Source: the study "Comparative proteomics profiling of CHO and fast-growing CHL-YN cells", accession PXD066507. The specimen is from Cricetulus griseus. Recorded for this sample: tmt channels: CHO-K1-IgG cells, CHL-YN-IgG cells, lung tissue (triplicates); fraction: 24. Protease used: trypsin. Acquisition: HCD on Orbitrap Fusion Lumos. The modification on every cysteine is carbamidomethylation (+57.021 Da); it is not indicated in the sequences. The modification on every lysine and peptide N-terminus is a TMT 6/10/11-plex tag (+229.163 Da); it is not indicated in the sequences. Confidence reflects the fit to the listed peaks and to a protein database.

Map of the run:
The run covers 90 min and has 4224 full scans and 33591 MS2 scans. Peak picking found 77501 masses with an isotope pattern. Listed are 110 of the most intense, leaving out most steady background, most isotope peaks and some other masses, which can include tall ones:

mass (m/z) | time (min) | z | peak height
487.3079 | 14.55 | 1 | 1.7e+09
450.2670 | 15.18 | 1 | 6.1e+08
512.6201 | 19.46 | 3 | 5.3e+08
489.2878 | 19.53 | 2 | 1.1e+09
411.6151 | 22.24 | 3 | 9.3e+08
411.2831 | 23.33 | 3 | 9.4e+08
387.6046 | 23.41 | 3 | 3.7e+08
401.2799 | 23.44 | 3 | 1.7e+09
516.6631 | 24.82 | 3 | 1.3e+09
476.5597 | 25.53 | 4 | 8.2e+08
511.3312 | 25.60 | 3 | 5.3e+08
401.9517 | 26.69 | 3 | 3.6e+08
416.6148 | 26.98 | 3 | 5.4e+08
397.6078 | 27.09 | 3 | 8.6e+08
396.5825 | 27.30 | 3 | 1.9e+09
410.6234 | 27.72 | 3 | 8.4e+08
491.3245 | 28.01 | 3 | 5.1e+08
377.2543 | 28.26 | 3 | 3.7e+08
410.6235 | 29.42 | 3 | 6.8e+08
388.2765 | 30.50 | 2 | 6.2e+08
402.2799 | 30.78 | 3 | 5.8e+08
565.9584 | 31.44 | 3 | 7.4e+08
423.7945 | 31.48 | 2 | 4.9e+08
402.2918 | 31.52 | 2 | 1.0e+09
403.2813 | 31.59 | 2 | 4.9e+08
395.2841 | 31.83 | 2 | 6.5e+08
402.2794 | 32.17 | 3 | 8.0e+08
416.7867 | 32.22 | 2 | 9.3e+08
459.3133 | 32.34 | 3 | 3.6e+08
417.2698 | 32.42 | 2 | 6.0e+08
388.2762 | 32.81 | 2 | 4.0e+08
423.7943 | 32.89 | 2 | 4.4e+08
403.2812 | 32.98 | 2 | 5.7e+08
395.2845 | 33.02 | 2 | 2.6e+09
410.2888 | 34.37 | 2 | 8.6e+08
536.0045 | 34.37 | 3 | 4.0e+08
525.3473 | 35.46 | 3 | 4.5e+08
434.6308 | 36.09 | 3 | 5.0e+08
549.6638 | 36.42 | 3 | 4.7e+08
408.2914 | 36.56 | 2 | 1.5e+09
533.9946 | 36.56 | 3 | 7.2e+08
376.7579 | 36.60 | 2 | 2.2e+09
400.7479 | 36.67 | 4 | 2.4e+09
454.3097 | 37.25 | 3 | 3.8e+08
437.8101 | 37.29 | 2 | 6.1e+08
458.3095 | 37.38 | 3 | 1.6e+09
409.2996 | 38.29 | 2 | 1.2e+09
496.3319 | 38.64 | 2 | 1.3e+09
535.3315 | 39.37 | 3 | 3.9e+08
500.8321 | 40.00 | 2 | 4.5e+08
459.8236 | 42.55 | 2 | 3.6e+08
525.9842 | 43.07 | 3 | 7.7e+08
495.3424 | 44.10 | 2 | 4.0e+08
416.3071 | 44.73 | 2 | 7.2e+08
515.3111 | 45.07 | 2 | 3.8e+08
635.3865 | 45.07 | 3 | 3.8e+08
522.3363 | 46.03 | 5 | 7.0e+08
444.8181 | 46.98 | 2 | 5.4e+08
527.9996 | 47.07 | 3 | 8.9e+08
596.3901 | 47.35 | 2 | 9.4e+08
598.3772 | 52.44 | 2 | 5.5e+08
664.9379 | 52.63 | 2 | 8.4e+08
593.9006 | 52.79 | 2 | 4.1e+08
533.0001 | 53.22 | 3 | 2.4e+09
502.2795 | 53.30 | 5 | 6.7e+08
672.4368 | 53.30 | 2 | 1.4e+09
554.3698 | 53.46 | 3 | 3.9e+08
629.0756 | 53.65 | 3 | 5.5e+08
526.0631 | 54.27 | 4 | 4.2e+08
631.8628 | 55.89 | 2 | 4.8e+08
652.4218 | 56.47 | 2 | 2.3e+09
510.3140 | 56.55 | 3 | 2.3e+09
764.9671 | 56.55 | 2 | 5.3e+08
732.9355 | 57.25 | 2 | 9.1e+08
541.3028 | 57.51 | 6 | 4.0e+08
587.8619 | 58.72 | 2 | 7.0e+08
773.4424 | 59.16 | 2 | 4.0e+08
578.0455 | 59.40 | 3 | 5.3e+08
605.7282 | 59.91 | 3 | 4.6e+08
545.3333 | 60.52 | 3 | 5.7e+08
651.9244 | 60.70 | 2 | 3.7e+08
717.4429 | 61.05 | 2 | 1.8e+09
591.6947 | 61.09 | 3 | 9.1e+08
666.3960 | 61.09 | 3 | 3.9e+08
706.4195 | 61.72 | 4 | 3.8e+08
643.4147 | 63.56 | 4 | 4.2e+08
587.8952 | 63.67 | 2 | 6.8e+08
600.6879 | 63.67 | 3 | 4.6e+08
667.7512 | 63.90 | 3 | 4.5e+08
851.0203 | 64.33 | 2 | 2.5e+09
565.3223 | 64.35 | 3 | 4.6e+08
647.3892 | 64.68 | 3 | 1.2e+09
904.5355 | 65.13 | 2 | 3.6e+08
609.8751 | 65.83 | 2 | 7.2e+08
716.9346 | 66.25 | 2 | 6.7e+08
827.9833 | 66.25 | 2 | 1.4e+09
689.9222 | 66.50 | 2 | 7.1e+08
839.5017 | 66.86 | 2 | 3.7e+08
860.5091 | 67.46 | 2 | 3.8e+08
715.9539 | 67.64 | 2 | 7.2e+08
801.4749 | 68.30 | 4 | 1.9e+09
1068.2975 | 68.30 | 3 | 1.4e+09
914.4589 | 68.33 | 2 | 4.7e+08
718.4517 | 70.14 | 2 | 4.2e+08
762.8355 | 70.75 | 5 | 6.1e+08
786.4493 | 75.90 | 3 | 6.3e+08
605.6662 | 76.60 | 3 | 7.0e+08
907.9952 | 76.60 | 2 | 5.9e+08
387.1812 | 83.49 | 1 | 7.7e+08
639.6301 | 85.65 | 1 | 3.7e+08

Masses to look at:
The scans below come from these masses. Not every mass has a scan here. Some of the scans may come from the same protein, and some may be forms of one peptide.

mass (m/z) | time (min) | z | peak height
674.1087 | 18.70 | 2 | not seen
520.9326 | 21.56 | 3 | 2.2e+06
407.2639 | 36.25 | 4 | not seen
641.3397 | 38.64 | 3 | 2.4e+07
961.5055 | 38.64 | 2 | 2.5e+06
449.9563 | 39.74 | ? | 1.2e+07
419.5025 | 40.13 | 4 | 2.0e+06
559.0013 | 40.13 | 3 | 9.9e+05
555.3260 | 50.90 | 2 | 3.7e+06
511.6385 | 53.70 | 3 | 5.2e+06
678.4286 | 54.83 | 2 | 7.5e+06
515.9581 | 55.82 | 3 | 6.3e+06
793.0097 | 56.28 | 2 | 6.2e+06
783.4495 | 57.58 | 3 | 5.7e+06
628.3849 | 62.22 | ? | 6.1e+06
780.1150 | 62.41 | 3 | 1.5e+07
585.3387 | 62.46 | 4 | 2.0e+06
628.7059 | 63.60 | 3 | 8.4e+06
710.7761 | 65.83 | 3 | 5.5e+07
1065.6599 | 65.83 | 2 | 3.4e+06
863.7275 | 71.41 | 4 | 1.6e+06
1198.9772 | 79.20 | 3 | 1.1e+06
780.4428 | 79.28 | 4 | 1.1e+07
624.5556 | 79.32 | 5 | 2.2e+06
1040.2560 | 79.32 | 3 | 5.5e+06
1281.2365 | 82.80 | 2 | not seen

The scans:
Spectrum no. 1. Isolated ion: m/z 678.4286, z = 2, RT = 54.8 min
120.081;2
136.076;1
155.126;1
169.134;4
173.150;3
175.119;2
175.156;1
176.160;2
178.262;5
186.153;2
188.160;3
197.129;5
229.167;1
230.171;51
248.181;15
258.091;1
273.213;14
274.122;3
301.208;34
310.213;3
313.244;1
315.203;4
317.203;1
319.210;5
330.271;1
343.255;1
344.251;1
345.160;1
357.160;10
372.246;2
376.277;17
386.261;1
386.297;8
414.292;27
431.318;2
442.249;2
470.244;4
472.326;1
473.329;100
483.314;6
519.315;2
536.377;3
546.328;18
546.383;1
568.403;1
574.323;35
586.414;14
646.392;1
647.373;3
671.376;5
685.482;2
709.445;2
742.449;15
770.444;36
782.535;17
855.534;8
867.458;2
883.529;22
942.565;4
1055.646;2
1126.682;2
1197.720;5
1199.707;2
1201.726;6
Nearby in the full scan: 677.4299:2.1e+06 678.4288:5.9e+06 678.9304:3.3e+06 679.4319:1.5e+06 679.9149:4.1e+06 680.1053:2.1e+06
Annotated peaks: 376.277 [y1] | 473.329 [y2] | 586.414 [y3] | 685.482 [y4] | 782.535 [y5] | 942.565 [y6] | 1055.646 [y7] | 301.208 [b1] | 414.292 [b2] | 574.323 [b3] | 671.376 [b4] | 770.444 [b5] | 883.529 [b6] | 568.403 [y3-H2O] | 273.213 [a1] | 386.297 [a2] | 546.328 [a3] | 742.449 [a5] | 855.534 [a6] | 169.134 [int(PV-CO)] | 197.129 [int(PV)] | 258.091 [int(CP)] | 274.122 [int(LC)] | 310.213 [int(PVI)] | 357.160 [int(CPV)] | 470.244 [int(LCPV)] | 230.171 [intact tag]
Call: ALCPVIPK (confidence 0.99)
From: Polyribonucleotide nucleotidyltransferase 1, mitochondrial (Pnpt1, A0A8C2LVM9)
Probably co-isolated: AAFQYGIK (2+, m/z 678.41): 372.246 [b2] | 519.315 [b3] | 546.383 [y3] | 647.373 [b4] | 709.445 [y4] | 867.458 [b6]

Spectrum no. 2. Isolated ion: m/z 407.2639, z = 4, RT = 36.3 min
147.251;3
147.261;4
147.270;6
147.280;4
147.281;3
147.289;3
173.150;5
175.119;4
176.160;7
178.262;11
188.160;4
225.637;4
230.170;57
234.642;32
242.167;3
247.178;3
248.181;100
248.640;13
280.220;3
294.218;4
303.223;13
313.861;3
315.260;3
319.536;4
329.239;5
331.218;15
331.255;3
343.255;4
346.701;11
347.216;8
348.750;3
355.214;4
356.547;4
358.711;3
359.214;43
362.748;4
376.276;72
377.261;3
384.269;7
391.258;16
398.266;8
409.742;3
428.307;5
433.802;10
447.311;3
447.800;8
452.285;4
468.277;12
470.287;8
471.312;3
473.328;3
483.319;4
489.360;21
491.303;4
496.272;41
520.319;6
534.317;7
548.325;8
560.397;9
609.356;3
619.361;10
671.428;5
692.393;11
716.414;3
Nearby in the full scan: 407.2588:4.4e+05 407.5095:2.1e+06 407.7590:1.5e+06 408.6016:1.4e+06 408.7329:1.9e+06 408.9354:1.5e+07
Annotated peaks: 376.276 [y1] | 491.303 [y2] | 548.325 [y3] | 294.218 [b1++] | 362.748 [b2++] | 242.167 [b2+++] | 391.258 [b3++] | 447.800 [b4++] | 483.319 [b5++] | 230.170 [intact tag]
Call: KHGLAIGDK (confidence 0.95)
From: Protein RRP5 homolog (Pdcd11, A0A061IFF9)

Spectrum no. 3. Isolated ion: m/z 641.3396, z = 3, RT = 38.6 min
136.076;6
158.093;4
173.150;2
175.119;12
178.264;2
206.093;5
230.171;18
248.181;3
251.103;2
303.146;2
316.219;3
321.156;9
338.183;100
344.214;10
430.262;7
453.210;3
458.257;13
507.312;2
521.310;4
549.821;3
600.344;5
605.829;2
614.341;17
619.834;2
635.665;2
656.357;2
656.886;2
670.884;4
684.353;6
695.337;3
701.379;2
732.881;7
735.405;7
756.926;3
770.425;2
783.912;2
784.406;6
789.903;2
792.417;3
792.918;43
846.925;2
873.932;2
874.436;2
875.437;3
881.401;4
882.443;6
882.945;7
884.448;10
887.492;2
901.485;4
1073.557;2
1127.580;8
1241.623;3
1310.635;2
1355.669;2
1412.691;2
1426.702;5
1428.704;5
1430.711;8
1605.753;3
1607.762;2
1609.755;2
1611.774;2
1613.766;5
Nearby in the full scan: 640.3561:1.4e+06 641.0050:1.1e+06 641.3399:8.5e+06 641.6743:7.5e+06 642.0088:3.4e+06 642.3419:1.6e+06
Annotated peaks: 175.119 [y1] | 338.183 [y2] | 453.210 [y3] | 695.337 [y5] | 881.401 [y7] | 619.834 [y8++] | 732.881 [y10++] | 789.903 [y11++] | 344.214 [b1] | 458.257 [b2] | 684.353 [b4] | 521.310 [b5++] | 549.821 [b6++] | 614.341 [b7++] | 670.884 [b8++] | 735.405 [b9++] | 792.918 [b10++] | 158.093 [y1-NH3] | 321.156 [y2-NH3] | 605.829 [b7-NH3++] | 783.912 [b10-H2O++] | 784.406 [b10-NH3++] | 316.219 [a1] | 430.262 [a2] | 656.357 [a4] | 635.665 [p-NH3+++] | 770.425 [int(PEKGE)] | 136.076 [imm. Y] | 230.171 [intact tag]
Call: NNPEKGEIEDYR (confidence 0.99)
From: Polyribonucleotide nucleotidyltransferase 1, mitochondrial (Pnpt1, A0A8C2LVM9)

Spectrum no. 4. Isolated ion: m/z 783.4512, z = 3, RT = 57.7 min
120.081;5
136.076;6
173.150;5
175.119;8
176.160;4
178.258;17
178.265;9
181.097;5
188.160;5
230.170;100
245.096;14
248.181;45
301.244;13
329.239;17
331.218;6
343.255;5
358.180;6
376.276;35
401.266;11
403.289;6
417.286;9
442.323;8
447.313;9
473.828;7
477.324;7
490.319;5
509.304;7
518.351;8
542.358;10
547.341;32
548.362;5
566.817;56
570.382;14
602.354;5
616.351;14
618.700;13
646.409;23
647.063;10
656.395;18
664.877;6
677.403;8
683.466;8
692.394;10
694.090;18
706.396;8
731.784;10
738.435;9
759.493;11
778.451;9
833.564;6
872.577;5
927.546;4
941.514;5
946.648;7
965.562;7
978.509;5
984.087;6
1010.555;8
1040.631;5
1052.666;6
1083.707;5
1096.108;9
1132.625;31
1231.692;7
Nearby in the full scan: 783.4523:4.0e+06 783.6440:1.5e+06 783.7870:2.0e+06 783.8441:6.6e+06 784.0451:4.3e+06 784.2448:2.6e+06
Annotated peaks: 376.276 [y1] | 447.313 [y2] | 518.351 [y3] | 738.435 [y5] | 965.562 [y7] | 1010.555 [y16++] | 329.239 [b1] | 442.323 [b2] | 570.382 [b3] | 683.466 [b4] | 692.394 [b10++] | 301.244 [a1] | 136.076 [imm. Y] | 230.170 [intact tag]
Call: VLQIVTNRDDVQGYAAK (confidence 0.98)
From: AP-2 complex subunit alpha (Ap2a1, A0A8C2QD33)
Probably co-isolated: VKDTDDVPM[Oxidation]ILVGNK (3+, m/z 783.12): 490.319 [y2] | 547.341 [y3] | 646.409 [y4] | 759.493 [y5] | 872.577 [y6] | 1132.625 [b6] | 1231.692 [b7]

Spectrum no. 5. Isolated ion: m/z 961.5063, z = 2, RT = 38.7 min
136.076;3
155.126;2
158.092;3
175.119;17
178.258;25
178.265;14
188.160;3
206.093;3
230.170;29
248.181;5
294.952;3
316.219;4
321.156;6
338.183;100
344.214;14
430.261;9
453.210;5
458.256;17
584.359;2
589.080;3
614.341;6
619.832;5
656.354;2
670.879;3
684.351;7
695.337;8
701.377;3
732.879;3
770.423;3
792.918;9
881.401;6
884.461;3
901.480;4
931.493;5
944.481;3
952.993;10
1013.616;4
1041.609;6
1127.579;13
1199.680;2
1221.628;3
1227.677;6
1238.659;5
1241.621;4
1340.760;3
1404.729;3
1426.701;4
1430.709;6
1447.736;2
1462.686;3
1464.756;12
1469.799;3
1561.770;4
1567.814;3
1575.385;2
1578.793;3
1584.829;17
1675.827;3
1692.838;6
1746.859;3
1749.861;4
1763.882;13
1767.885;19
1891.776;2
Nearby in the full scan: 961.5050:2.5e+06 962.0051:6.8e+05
The same neutral mass as scan 3, at another charge and at about the same time. Recurring here: scan 3's b10++, y1, y2, y3, y5, y7, y8++ and y10++.
Annotated peaks: 175.119 [y1] | 338.183 [y2] | 453.210 [y3] | 695.337 [y5] | 881.401 [y7] | 1238.659 [y8] | 619.832 [y8++] | 1464.756 [y10] | 732.879 [y10++] | 1578.793 [y11] | 344.214 [b1] | 458.256 [b2] | 684.351 [b4] | 1041.609 [b5] | 1227.677 [b7] | 614.341 [b7++] | 1340.760 [b8] | 670.879 [b8++] | 1469.799 [b9] | 1584.829 [b10] | 792.918 [b10++] | 158.092 [y1-NH3] | 321.156 [y2-NH3] | 1221.628 [y8-NH3] | 1447.736 [y10-NH3] | 1561.770 [y11-NH3] | 1567.814 [b10-NH3] | 316.219 [a1] | 430.261 [a2] | 656.354 [a4] | 1013.616 [a5] | 1199.680 [a7] | 952.993 [p-NH3++] | 584.359 [int(PEK)] | 770.423 [int(PEKGE)] | 136.076 [imm. Y] | 230.170 [intact tag]
Call: NNPEKGEIEDYR (confidence 0.99)
From: Polyribonucleotide nucleotidyltransferase 1, mitochondrial (Pnpt1, A0A8C2LVM9)

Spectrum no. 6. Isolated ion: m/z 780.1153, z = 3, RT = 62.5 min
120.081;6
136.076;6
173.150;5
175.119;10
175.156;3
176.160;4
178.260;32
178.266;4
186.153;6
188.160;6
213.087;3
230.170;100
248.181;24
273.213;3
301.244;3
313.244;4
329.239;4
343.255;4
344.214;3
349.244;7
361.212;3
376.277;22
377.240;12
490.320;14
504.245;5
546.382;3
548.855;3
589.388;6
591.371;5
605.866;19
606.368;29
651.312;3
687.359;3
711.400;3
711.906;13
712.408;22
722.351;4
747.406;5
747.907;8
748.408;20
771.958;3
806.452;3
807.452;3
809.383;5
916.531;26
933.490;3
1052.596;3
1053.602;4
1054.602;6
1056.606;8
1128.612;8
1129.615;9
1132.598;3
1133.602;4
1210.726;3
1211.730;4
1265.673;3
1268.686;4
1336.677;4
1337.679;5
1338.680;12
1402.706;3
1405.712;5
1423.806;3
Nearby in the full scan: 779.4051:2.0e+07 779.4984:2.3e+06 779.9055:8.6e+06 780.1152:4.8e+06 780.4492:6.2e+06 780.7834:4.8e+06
Annotated peaks: 376.277 [y1] | 589.388 [y3] | 916.531 [y6] | 1128.612 [y8] | 377.240 [b1] | 490.320 [b2] | 591.371 [b3] | 1210.726 [b6] | 605.866 [b6++] | 711.906 [b8++] | 349.244 [a1] | 120.081 [imm. F] | 230.170 [intact tag] | 1129.615 [y8 isotope]
Call: FLTFKDPDPTEVNK (confidence 0.99)
From: Large ribosomal subunit protein mL39 (Mrpl39, A0A9J7K8K4)

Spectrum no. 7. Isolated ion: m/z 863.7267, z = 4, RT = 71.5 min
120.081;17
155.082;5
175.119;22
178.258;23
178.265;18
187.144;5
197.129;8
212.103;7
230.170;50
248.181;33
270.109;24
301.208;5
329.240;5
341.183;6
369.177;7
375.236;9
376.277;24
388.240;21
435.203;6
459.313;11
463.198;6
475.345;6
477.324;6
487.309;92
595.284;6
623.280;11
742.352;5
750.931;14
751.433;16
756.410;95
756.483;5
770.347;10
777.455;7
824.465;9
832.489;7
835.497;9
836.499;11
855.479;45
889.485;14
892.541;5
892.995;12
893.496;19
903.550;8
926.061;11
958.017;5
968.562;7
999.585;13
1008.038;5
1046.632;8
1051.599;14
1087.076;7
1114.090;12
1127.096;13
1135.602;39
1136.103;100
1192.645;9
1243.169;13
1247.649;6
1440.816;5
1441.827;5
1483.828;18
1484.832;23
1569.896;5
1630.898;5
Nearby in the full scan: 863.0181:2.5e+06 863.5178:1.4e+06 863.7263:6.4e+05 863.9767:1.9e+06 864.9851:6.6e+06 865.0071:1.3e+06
Annotated peaks: 175.119 [y1] | 375.236 [y3] | 999.585 [y9] | 750.931 [y13++] | 824.465 [y14++] | 892.995 [y15++] | 1008.038 [y17++] | 1087.076 [y19++] | 1135.602 [y20++] | 388.240 [b2] | 487.309 [b3] | 756.410 [b6] | 855.479 [b7] | 968.562 [b8] | 1483.828 [y13-NH3] | 1630.898 [y14-NH3] | 1127.096 [y20-NH3++] | 1051.599 [b9-H2O] | 459.313 [a3] | 155.082 [int(PG)] | 197.129 [int(VP)] | 270.109 [int(PGD)] | 369.177 [int(VPGD)] | 623.280 [int(PGTTEH)] | 120.081 [imm. F] | 230.170 [intact tag] | 751.433 [y13++ isotope] | 893.496 [y15++ isotope] | 1136.103 [y20++ isotope] | 1484.832 [y13-NH3 isotope]
Call: SAVPGDVLTLPGTTEHFPFTRPLTLAELSR (confidence 0.90)
From: Protein KTI12 homolog (Kti12, A0A9J7JHG6)

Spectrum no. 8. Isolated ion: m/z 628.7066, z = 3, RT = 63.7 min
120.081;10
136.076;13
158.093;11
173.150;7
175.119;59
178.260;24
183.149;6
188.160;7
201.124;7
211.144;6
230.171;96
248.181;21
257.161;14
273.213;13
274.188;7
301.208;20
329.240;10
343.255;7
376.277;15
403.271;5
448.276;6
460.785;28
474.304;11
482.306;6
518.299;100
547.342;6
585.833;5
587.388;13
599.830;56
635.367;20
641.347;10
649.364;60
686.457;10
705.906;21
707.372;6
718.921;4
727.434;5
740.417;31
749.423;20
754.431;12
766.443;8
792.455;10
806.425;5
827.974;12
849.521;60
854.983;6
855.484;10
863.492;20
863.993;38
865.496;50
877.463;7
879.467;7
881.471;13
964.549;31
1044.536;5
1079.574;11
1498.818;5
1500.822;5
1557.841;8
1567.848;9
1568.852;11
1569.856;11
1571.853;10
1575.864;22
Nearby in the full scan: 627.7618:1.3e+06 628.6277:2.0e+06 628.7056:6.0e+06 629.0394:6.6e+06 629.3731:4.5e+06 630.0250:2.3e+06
Annotated peaks: 175.119 [y1] | 274.188 [y2] | 474.304 [y4] | 587.388 [y5] | 686.457 [y6] | 849.521 [y7] | 964.549 [y8] | 1079.574 [y9] | 718.921 [y10++] | 792.455 [y11++] | 301.208 [b1] | 448.276 [b2] | 403.271 [b3++] | 460.785 [b4++] | 518.299 [b5++] | 599.830 [b6++] | 649.364 [b7++] | 705.906 [b8++] | 749.423 [b9++] | 158.093 [y1-NH3] | 257.161 [y2-NH3] | 740.417 [b9-H2O++] | 273.213 [a1] | 201.124 [int(IS)] | 120.081 [imm. F] | 136.076 [imm. Y] | 230.171 [intact tag]
Call: AFKDDYVISLVR (confidence 0.99)
From: Large ribosomal subunit protein mL39 (Mrpl39, A0A9J7K8K4)

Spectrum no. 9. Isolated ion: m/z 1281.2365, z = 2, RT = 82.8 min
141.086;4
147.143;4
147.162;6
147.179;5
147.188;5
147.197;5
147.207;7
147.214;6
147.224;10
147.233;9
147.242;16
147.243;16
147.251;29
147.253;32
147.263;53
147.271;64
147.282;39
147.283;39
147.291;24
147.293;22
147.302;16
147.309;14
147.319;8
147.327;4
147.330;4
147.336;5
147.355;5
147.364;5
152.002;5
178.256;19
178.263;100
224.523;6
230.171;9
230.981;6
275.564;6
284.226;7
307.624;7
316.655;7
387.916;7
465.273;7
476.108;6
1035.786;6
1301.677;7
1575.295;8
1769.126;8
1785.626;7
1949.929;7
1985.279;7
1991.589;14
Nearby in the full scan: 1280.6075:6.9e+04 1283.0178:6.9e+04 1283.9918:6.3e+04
Annotated peaks: none made
Call: none found

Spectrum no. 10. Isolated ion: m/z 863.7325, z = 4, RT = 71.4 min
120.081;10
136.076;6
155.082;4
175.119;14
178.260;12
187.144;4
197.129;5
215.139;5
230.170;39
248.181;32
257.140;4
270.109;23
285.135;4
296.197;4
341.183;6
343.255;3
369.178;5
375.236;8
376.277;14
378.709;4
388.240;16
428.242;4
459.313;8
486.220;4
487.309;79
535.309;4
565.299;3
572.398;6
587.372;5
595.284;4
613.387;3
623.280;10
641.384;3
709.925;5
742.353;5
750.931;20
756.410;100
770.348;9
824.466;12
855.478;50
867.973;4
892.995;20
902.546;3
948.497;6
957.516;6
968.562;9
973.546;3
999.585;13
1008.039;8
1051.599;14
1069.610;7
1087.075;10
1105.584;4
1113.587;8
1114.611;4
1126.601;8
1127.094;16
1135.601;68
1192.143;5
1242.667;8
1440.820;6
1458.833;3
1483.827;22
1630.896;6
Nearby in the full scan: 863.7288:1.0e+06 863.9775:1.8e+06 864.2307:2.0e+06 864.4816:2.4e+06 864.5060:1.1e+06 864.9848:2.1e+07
Same precursor as scan 7 and at about the same time. Recurring here: scan 7's y3, y9, y13++, y14++, y15++, y17++, y19++ and y20++.
Annotated peaks: 175.119 [y1] | 375.236 [y3] | 999.585 [y9] | 750.931 [y13++] | 824.466 [y14++] | 892.995 [y15++] | 957.516 [y16++] | 1008.039 [y17++] | 1087.075 [y19++] | 1135.601 [y20++] | 1192.143 [y21++] | 1242.667 [y22++] | 388.240 [b2] | 487.309 [b3] | 641.384 [b5] | 756.410 [b6] | 855.478 [b7] | 968.562 [b8] | 1069.610 [b9] | 1483.827 [y13-NH3] | 1630.896 [y14-NH3] | 1126.601 [y20-H2O++] | 1127.094 [y20-NH3++] | 1051.599 [b9-H2O] | 459.313 [a3] | 613.387 [a5] | 155.082 [int(PG)] | 187.144 [int(LT-CO)] | 197.129 [int(VP)] | 215.139 [int(LT)] | 257.140 [int(HF-CO)] | 270.109 [int(PGD)] | 285.135 [int(HF)] | 369.178 [int(VPGD)] | 486.220 [int(PGTTE)] | 623.280 [int(PGTTEH)] | 120.081 [imm. F] | 230.170 [intact tag]
Call: SAVPGDVLTLPGTTEHFPFTRPLTLAELSR (confidence 0.90)
From: Protein KTI12 homolog (Kti12, A0A9J7JHG6)

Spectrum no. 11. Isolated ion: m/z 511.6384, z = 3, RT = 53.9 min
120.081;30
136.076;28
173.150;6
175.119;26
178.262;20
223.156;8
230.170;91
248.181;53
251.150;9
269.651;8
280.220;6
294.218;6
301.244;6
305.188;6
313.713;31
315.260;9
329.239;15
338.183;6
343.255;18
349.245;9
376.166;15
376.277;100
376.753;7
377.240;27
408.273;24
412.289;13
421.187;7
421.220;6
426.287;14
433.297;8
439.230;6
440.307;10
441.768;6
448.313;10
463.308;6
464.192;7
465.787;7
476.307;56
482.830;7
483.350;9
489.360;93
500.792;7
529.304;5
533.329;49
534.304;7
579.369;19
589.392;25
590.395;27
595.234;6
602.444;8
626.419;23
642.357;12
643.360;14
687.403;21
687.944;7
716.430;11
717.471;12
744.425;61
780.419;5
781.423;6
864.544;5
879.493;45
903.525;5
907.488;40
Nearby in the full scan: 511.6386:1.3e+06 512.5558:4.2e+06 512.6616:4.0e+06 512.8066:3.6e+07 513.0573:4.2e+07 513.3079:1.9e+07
Annotated peaks: 376.277 [y1] | 489.360 [y2] | 626.419 [y3] | 313.713 [y3++] | 903.525 [y6] | 500.792 [y7++] | 529.304 [y8++] | 377.240 [b1] | 476.307 [b2] | 533.329 [b3] | 687.403 [b5] | 744.425 [b6] | 907.488 [b7] | 349.245 [a1] | 448.313 [a2] | 716.430 [a6] | 879.493 [a7] | 223.156 [int(HL-CO)] | 251.150 [int(HL)] | 120.081 [imm. F] | 136.076 [imm. Y] | 230.170 [intact tag]
Call: FVGPGGYHLK (confidence 0.99)
From: Polyribonucleotide nucleotidyltransferase 1, mitochondrial (Pnpt1, A0A8C2LVM9)

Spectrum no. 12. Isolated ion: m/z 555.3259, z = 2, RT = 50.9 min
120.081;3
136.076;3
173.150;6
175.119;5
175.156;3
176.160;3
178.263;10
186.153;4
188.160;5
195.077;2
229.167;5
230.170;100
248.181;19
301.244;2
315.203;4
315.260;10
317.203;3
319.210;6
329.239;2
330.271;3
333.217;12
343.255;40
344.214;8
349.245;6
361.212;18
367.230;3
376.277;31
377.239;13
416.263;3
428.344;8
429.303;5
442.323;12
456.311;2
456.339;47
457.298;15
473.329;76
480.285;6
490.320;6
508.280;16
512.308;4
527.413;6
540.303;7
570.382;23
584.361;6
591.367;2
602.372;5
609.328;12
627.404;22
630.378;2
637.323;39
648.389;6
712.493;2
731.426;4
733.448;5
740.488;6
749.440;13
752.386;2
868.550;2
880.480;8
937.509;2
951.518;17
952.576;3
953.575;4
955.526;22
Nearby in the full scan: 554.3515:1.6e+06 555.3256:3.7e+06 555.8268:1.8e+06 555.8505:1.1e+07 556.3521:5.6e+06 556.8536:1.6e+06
Annotated peaks: none made
Call: unknown

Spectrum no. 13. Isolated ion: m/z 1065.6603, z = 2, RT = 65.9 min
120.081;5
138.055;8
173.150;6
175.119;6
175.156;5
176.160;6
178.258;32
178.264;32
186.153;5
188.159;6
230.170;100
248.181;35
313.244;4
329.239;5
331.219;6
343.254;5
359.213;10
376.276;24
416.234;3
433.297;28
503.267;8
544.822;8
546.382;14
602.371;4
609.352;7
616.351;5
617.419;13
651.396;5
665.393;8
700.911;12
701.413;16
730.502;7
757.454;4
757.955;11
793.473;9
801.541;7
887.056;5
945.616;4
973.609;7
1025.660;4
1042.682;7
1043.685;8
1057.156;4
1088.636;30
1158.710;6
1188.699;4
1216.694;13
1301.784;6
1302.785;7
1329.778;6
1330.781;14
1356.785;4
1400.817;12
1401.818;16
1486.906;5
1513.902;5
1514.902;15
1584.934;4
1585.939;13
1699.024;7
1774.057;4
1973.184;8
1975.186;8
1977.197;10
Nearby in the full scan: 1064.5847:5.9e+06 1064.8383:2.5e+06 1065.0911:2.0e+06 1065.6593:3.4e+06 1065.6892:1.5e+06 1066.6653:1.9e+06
Annotated peaks: 376.276 [y1] | 433.297 [y2] | 546.382 [y3] | 617.419 [y4] | 730.502 [y5] | 801.541 [y6] | 1042.682 [y8] | 359.213 [b1] | 416.234 [b2] | 503.267 [b3] | 616.351 [b4] | 973.609 [b5] | 1088.636 [b6] | 1216.694 [b7] | 1329.778 [b8] | 665.393 [b8++] | 1400.817 [b9] | 700.911 [b9++] | 1513.902 [b10] | 757.454 [b10++] | 1584.934 [b11] | 1025.660 [y8-NH3] | 331.219 [a1] | 945.616 [a5] | 1188.699 [a7] | 1301.784 [a8] | 1057.156 [p-NH3++] | 230.170 [intact tag] | 701.413 [b9++ isotope] | 1043.685 [y8 isotope] | 1302.785 [a8 isotope] | 1401.818 [b9 isotope]
Call: EGSLKDQLALAIGK (confidence 0.99)
From: Elongation factor Ts, mitochondrial (Tsfm, G3HW62)

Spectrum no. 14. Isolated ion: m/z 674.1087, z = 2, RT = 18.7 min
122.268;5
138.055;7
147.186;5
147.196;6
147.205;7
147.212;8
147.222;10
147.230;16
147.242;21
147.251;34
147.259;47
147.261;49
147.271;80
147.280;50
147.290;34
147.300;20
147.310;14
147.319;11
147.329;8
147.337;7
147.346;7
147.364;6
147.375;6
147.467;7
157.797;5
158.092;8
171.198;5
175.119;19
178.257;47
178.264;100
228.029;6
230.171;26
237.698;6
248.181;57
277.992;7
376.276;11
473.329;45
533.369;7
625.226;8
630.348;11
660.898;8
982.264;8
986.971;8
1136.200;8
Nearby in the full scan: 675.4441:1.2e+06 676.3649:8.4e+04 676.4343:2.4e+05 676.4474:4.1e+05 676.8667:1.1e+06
Annotated peaks: none made
Call: not identified

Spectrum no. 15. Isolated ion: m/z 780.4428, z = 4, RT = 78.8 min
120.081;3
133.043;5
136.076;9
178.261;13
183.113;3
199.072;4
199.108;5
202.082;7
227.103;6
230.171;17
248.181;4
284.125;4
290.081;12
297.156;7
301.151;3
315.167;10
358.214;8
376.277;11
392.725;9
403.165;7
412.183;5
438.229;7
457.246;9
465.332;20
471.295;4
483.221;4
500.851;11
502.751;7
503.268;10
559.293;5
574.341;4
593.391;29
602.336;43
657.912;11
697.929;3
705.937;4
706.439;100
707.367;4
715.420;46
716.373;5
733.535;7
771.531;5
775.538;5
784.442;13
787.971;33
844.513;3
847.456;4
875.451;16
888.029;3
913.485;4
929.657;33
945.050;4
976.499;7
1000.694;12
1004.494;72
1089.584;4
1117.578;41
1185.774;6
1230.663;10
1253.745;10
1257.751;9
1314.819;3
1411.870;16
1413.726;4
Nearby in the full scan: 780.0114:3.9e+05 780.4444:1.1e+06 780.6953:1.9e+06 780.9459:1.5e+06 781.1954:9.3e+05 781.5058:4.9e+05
Annotated peaks: 376.277 [y1] | 733.535 [y2] | 929.657 [y4] | 465.332 [y4++] | 1000.694 [y5] | 500.851 [y5++] | 1185.774 [y7] | 593.391 [y7++] | 1314.819 [y8] | 657.912 [y8++] | 1411.870 [y9] | 706.439 [y9++] | 471.295 [y9+++] | 787.971 [y10++] | 844.513 [y11++] | 888.029 [y12++] | 945.050 [y13++] | 503.268 [b3] | 602.336 [b4] | 715.420 [b5] | 875.451 [b6] | 1004.494 [b7] | 1117.578 [b8] | 1230.663 [b9] | 697.929 [y9-NH3++] | 1413.726 [b11-H2O] | 574.341 [a4] | 847.456 [a6] | 976.499 [a7] | 1089.584 [a8] | 199.108 [int(PE-CO)] | 202.082 [int(NS)] | 227.103 [int(PE)] | 284.125 [int(PEG)] | 290.081 [int(CE)] | 297.156 [int(QAP)] | 315.167 [int(INS)] | 403.165 [int(LCE)] | 412.183 [int(PEGQ)] | 483.221 [int(PEGQA)] | 133.043 [imm. C(cam)] | 136.076 [imm. Y] | 230.171 [intact tag]
Call: DGTVLCELINSLYPEGQAPVKK (confidence 0.99)
From: Transgelin (Tagln2, G3H7Z2)

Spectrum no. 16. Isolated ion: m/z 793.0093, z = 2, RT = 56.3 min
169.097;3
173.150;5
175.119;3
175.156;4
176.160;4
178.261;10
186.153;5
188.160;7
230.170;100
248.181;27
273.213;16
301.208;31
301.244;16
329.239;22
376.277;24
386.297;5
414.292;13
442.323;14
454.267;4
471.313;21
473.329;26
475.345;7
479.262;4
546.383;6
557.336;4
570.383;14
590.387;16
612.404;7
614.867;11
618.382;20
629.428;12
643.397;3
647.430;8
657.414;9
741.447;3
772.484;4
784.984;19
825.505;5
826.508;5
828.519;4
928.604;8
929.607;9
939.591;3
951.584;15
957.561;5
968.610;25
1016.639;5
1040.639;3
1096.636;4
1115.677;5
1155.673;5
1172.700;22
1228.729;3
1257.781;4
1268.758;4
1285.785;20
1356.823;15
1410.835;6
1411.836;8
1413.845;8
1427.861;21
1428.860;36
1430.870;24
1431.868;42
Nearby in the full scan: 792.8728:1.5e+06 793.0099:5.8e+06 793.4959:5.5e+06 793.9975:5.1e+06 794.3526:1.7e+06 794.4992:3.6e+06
Annotated peaks: 376.277 [y1] | 475.345 [y2] | 546.383 [y3] | 647.430 [y4] | 928.604 [y7] | 329.239 [b1] | 442.323 [b2] | 570.383 [b3] | 657.414 [b4] | 825.505 [b6] | 301.244 [a1] | 230.170 [intact tag]
Call: VLQSPAITAVK (confidence 0.99)
From: Polyribonucleotide nucleotidyltransferase 1, mitochondrial (Pnpt1, A0A8C2LVM9)

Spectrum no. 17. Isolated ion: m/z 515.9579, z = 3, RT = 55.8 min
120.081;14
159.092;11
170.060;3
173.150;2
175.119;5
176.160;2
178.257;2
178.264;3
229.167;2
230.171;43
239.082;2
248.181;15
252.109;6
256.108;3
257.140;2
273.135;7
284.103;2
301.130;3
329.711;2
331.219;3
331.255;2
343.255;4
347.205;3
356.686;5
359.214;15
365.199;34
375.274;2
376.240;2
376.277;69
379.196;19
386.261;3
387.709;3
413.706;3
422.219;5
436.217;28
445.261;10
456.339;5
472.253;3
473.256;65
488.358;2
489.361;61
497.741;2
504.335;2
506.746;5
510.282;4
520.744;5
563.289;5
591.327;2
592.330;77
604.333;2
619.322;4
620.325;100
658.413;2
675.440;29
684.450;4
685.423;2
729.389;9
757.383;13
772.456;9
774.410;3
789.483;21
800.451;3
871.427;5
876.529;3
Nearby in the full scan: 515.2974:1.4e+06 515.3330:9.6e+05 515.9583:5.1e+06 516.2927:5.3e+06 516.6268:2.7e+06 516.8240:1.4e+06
Annotated peaks: 376.277 [y1] | 489.361 [y2] | 675.440 [y3] | 789.483 [y4] | 359.214 [b1] | 473.256 [b2] | 620.325 [b3] | 757.383 [b4] | 379.196 [b4++] | 871.427 [b5] | 436.217 [b5++] | 658.413 [y3-NH3] | 329.711 [y3-NH3++] | 772.456 [y4-NH3] | 520.744 [b6-NH3++] | 331.219 [a1] | 445.261 [a2] | 592.330 [a3] | 729.389 [a4] | 510.282 [p-NH3+++] | 252.109 [int(HN)] | 273.135 [int(NW-CO)] | 301.130 [int(NW)] | 120.081 [imm. F] | 159.092 [imm. W] | 230.171 [intact tag]
Call: ENFHNWLK (confidence 0.99)
From: Transgelin (Tagln2, G3H7Z2)

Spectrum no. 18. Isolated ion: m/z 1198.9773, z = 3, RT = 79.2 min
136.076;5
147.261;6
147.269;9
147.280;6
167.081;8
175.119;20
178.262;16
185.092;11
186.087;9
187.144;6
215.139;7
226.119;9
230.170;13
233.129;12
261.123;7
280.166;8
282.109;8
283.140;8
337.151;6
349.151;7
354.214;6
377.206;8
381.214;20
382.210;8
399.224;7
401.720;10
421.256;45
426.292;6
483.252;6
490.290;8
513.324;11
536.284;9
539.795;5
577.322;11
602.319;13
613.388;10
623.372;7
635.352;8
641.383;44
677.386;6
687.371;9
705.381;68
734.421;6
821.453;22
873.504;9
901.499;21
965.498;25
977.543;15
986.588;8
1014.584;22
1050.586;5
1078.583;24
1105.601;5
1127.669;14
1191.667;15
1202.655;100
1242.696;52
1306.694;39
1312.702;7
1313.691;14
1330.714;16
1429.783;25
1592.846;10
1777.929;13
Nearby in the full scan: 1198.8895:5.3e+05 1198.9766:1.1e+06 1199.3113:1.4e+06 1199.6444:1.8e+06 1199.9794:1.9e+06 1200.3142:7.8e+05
Annotated peaks: 175.119 [y1] | 421.256 [y3] | 536.284 [y4] | 635.352 [y5] | 734.421 [y6] | 821.453 [y7] | 977.543 [y9] | 1105.601 [y10] | 1202.655 [y11] | 1330.714 [y12] | 1429.783 [y13] | 1592.846 [y14] | 1777.929 [y16] | 377.206 [b1] | 490.290 [b2] | 577.322 [b3] | 705.381 [b4] | 965.498 [b6] | 1078.583 [b7] | 1191.667 [b8] | 1306.694 [b9] | 1312.702 [y12-H2O] | 1313.691 [y12-NH3] | 426.292 [b2-CH4SO] | 513.324 [b3-CH4SO] | 641.383 [b4-CH4SO] | 687.371 [b4-H2O] | 901.499 [b6-CH4SO] | 1014.584 [b7-CH4SO] | 1127.669 [b8-CH4SO] | 1242.696 [b9-CH4SO] | 677.386 [a4] | 1050.586 [a7] | 167.081 [int(PS-H2O)] | 185.092 [int(PS)] | 186.087 [int(GQ)] | 187.144 [int(IT-CO)] | 215.139 [int(IT)] | 226.119 [int(QP)] | 233.129 [int(PY-CO)] | 261.123 [int(PY)] | 283.140 [int(PQG)] | 349.151 [int(GQY)] | 382.210 [int(PQGV)] | 399.224 [int(PSIT)] | 602.319 [int(PYLLD)] | 136.076 [imm. Y] | 230.170 [intact tag]
Call: M[Oxidation]LSQPYLLDPSITLGQYVQPQGVSVVDFVR (confidence 0.99)
From: Elongation factor Ts, mitochondrial (Tsfm, G3HW62)

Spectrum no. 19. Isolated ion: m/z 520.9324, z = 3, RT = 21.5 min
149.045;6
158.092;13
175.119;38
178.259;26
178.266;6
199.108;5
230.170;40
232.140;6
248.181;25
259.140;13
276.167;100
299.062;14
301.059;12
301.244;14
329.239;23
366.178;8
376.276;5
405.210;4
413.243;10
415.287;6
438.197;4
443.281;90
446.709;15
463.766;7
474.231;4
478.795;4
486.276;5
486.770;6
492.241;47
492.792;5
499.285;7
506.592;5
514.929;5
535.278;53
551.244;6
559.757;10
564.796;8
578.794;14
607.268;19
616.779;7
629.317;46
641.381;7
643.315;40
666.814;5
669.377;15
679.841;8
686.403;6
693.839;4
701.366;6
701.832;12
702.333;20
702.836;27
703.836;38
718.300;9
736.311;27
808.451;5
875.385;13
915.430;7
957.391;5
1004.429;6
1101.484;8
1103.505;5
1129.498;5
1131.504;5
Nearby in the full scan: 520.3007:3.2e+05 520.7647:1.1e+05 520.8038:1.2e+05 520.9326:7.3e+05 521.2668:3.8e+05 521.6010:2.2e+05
Annotated peaks: 175.119 [y1] | 276.167 [y2] | 405.210 [y3] | 492.241 [y4] | 607.268 [y5] | 736.311 [y6] | 446.709 [y7++] | 559.757 [y9++] | 616.779 [y10++] | 329.239 [b1] | 443.281 [b2] | 669.377 [b4] | 413.243 [b5++] | 535.278 [b7++] | 578.794 [b8++] | 643.315 [b9++] | 693.839 [b10++] | 158.092 [y1-NH3] | 259.140 [y2-NH3] | 474.231 [y4-H2O] | 718.300 [y6-H2O] | 875.385 [y7-NH3] | 438.197 [y7-NH3++] | 1004.429 [y8-NH3] | 1101.484 [y9-NH3] | 551.244 [y9-NH3++] | 808.451 [b5-NH3] | 301.244 [a1] | 415.287 [a2] | 641.381 [a4] | 514.929 [p-H2O+++] | 230.170 [intact tag]
Call: VNPEREDSETR (confidence 0.99)
From: Transformation/transcription domain-associated protein (A0A8C2M7X8)

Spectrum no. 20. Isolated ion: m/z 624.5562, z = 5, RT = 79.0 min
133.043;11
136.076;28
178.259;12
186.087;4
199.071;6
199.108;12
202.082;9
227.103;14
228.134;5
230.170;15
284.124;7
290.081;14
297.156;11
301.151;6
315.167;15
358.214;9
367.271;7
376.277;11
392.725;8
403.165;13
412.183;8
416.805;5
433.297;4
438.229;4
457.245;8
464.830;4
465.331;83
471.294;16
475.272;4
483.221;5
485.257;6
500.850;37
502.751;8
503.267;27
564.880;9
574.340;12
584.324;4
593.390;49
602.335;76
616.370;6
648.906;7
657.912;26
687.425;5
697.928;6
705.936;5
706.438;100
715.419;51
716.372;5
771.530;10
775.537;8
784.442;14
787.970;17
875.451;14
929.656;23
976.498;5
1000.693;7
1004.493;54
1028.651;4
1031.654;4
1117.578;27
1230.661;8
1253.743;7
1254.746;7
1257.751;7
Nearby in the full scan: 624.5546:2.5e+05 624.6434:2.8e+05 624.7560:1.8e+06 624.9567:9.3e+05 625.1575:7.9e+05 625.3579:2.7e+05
Same neutral mass as scan 15, in a different charge state and at about the same time. Shared peaks include scan 15's y4++, y5, y5++, y7++, y8++, y9++, y9+++ and y10++.
Annotated peaks: 376.277 [y1] | 367.271 [y2++] | 416.805 [y3++] | 929.656 [y4] | 465.331 [y4++] | 1000.693 [y5] | 500.850 [y5++] | 564.880 [y6++] | 593.390 [y7++] | 657.912 [y8++] | 706.438 [y9++] | 471.294 [y9+++] | 787.970 [y10++] | 503.267 [b3] | 602.335 [b4] | 715.419 [b5] | 875.451 [b6] | 1004.493 [b7] | 1117.578 [b8] | 1230.661 [b9] | 648.906 [y8-H2O++] | 697.928 [y9-NH3++] | 485.257 [b3-H2O] | 584.324 [b4-H2O] | 475.272 [a3] | 574.340 [a4] | 687.425 [a5] | 976.498 [a7] | 186.087 [int(GQ)] | 199.108 [int(PE-CO)] | 202.082 [int(NS)] | 227.103 [int(PE)] | 228.134 [int(IN)] | 284.124 [int(PEG)] | 290.081 [int(CE)] | 297.156 [int(QAP)] | 315.167 [int(INS)] | 403.165 [int(LCE)] | 412.183 [int(PEGQ)] | 483.221 [int(PEGQA)] | 133.043 [imm. C(cam)] | 136.076 [imm. Y] | 230.170 [intact tag]
Call: DGTVLCELINSLYPEGQAPVKK (confidence 0.99)
From: Transgelin (Tagln2, G3H7Z2)

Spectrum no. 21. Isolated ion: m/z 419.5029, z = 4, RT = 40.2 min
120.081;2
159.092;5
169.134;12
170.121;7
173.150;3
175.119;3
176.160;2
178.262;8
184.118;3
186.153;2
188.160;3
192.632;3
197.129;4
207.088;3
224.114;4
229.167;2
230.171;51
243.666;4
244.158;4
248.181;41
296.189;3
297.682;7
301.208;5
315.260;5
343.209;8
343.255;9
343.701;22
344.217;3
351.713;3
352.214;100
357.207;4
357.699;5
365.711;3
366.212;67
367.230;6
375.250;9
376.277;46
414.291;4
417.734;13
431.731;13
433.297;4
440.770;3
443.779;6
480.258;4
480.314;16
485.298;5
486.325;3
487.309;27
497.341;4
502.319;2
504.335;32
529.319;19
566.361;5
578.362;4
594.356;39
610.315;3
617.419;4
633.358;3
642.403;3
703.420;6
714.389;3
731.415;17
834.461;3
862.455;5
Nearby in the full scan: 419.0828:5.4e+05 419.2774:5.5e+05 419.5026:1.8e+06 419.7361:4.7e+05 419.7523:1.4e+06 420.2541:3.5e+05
Annotated peaks: 376.277 [y1] | 504.335 [y2] | 617.419 [y3] | 343.255 [b1] | 480.314 [b2] | 594.356 [b3] | 297.682 [b3++] | 731.415 [b4] | 366.212 [b4++] | 862.455 [b5] | 431.731 [b5++] | 480.258 [b6++] | 486.325 [y2-H2O] | 487.309 [y2-NH3] | 244.158 [y2-NH3++] | 714.389 [b4-NH3] | 357.207 [b4-H2O++] | 357.699 [b4-NH3++] | 315.260 [a1] | 566.361 [a3] | 703.420 [a4] | 834.461 [a5] | 169.134 [int(PV-CO)] | 197.129 [int(PV)] | 230.171 [intact tag]
Call: IHNHMPVIQK (confidence 0.99)
From: Mitochondrial inner membrane protein OXA1L (Oxa1l, G3HRC8)

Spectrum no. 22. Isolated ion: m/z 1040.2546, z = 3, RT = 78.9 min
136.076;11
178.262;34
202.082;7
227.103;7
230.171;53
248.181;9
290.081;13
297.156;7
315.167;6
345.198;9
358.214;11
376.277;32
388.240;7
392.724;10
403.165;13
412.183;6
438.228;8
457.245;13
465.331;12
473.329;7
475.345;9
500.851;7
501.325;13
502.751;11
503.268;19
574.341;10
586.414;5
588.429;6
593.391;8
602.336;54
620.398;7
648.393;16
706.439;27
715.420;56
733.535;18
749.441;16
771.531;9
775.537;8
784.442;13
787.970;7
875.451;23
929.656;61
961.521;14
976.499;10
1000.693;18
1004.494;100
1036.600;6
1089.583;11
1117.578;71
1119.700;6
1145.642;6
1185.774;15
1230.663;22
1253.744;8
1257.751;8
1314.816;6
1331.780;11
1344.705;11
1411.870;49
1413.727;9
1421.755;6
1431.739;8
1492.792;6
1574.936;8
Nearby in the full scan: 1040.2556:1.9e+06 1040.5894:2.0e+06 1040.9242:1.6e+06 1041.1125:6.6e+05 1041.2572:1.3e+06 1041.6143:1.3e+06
Same neutral mass as scan 15, in a different charge state and at about the same time. Shared peaks include that scan's y5, y5++, y7, y7++, y8, y9, y9++ and y10++.
Annotated peaks: 376.277 [y1] | 733.535 [y2] | 929.656 [y4] | 465.331 [y4++] | 1000.693 [y5] | 500.851 [y5++] | 1185.774 [y7] | 593.391 [y7++] | 1314.816 [y8] | 1411.870 [y9] | 706.439 [y9++] | 1574.936 [y10] | 787.970 [y10++] | 345.198 [b1] | 503.268 [b3] | 602.336 [b4] | 715.420 [b5] | 875.451 [b6] | 1004.494 [b7] | 1117.578 [b8] | 1230.663 [b9] | 1344.705 [b10] | 1431.739 [b11] | 1413.727 [b11-H2O] | 574.341 [a4] | 976.499 [a7] | 1089.583 [a8] | 202.082 [int(NS)] | 227.103 [int(PE)] | 290.081 [int(CE)] | 297.156 [int(QAP)] | 315.167 [int(INS)] | 403.165 [int(LCE)] | 412.183 [int(PEGQ)] | 136.076 [imm. Y] | 230.171 [intact tag]
Call: DGTVLCELINSLYPEGQAPVKK (confidence 0.99)
From: Transgelin (Tagln2, G3H7Z2)

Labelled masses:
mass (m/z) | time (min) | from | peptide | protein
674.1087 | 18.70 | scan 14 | unknown | -
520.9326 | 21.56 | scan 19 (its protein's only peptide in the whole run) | VNPEREDSETR | Transformation/transcription domain-associated protein (A0A8C2M7X8) (rests on one peptide)
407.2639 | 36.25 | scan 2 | KHGLAIGDK | Pdcd11
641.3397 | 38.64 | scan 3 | NNPEKGEIEDYR | Pnpt1
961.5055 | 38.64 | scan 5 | NNPEKGEIEDYR | Pnpt1
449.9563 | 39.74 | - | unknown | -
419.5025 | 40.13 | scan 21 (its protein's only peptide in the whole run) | IHNHMPVIQK | Oxa1l (rests on one peptide)
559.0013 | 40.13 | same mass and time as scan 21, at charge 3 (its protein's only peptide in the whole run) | IHNHMPVIQK | Oxa1l (rests on one peptide)
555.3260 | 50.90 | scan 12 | unknown | -
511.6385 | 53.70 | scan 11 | FVGPGGYHLK | Pnpt1
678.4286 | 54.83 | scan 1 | ALCPVIPK | Pnpt1
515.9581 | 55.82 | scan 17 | ENFHNWLK | Tagln2
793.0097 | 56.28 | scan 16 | VLQSPAITAVK | Pnpt1
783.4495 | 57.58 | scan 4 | VLQIVTNRDDVQGYAAK | Ap2a1
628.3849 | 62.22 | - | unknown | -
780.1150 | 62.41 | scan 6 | FLTFKDPDPTEVNK | Mrpl39
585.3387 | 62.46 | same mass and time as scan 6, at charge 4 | FLTFKDPDPTEVNK | Mrpl39
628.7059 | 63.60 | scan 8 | AFKDDYVISLVR | Mrpl39
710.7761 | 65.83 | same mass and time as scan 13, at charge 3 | EGSLKDQLALAIGK | Tsfm
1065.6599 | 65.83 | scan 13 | EGSLKDQLALAIGK | Tsfm
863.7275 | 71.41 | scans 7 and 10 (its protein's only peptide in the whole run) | SAVPGDVLTLPGTTEHFPFTRPLTLAELSR | Kti12 (rests on one peptide)
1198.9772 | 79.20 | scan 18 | M[Oxidation]LSQPYLLDPSITLGQYVQPQGVSVVDFVR | Tsfm
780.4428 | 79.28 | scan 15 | DGTVLCELINSLYPEGQAPVKK | Tagln2
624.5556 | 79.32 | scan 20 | DGTVLCELINSLYPEGQAPVKK | Tagln2
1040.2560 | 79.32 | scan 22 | DGTVLCELINSLYPEGQAPVKK | Tagln2
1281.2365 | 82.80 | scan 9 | unknown | -

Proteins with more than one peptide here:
- Scans 1, 3, 5, 11 and 16: 4 peptides of Polyribonucleotide nucleotidyltransferase 1, mitochondrial (Pnpt1, A0A8C2LVM9). These scans cover residues 463-470, 523-534, 626-635 and 757-767 of its 790 residues.
- Scans 6 and 8: 2 peptides of Large ribosomal subunit protein mL39 (Mrpl39, A0A9J7K8K4). These scans cover residues 148-161 and 178-189 of its 365 residues.
- Scans 13 and 18: 2 peptides of Elongation factor Ts, mitochondrial (Tsfm, G3HW62). These scans cover residues 178-191 and 282-311 of its 326 residues.
- Scans 15, 17, 20 and 22: 2 peptides of Transgelin (Tagln2, G3H7Z2). These scans cover residues 50-79 of its 199 residues.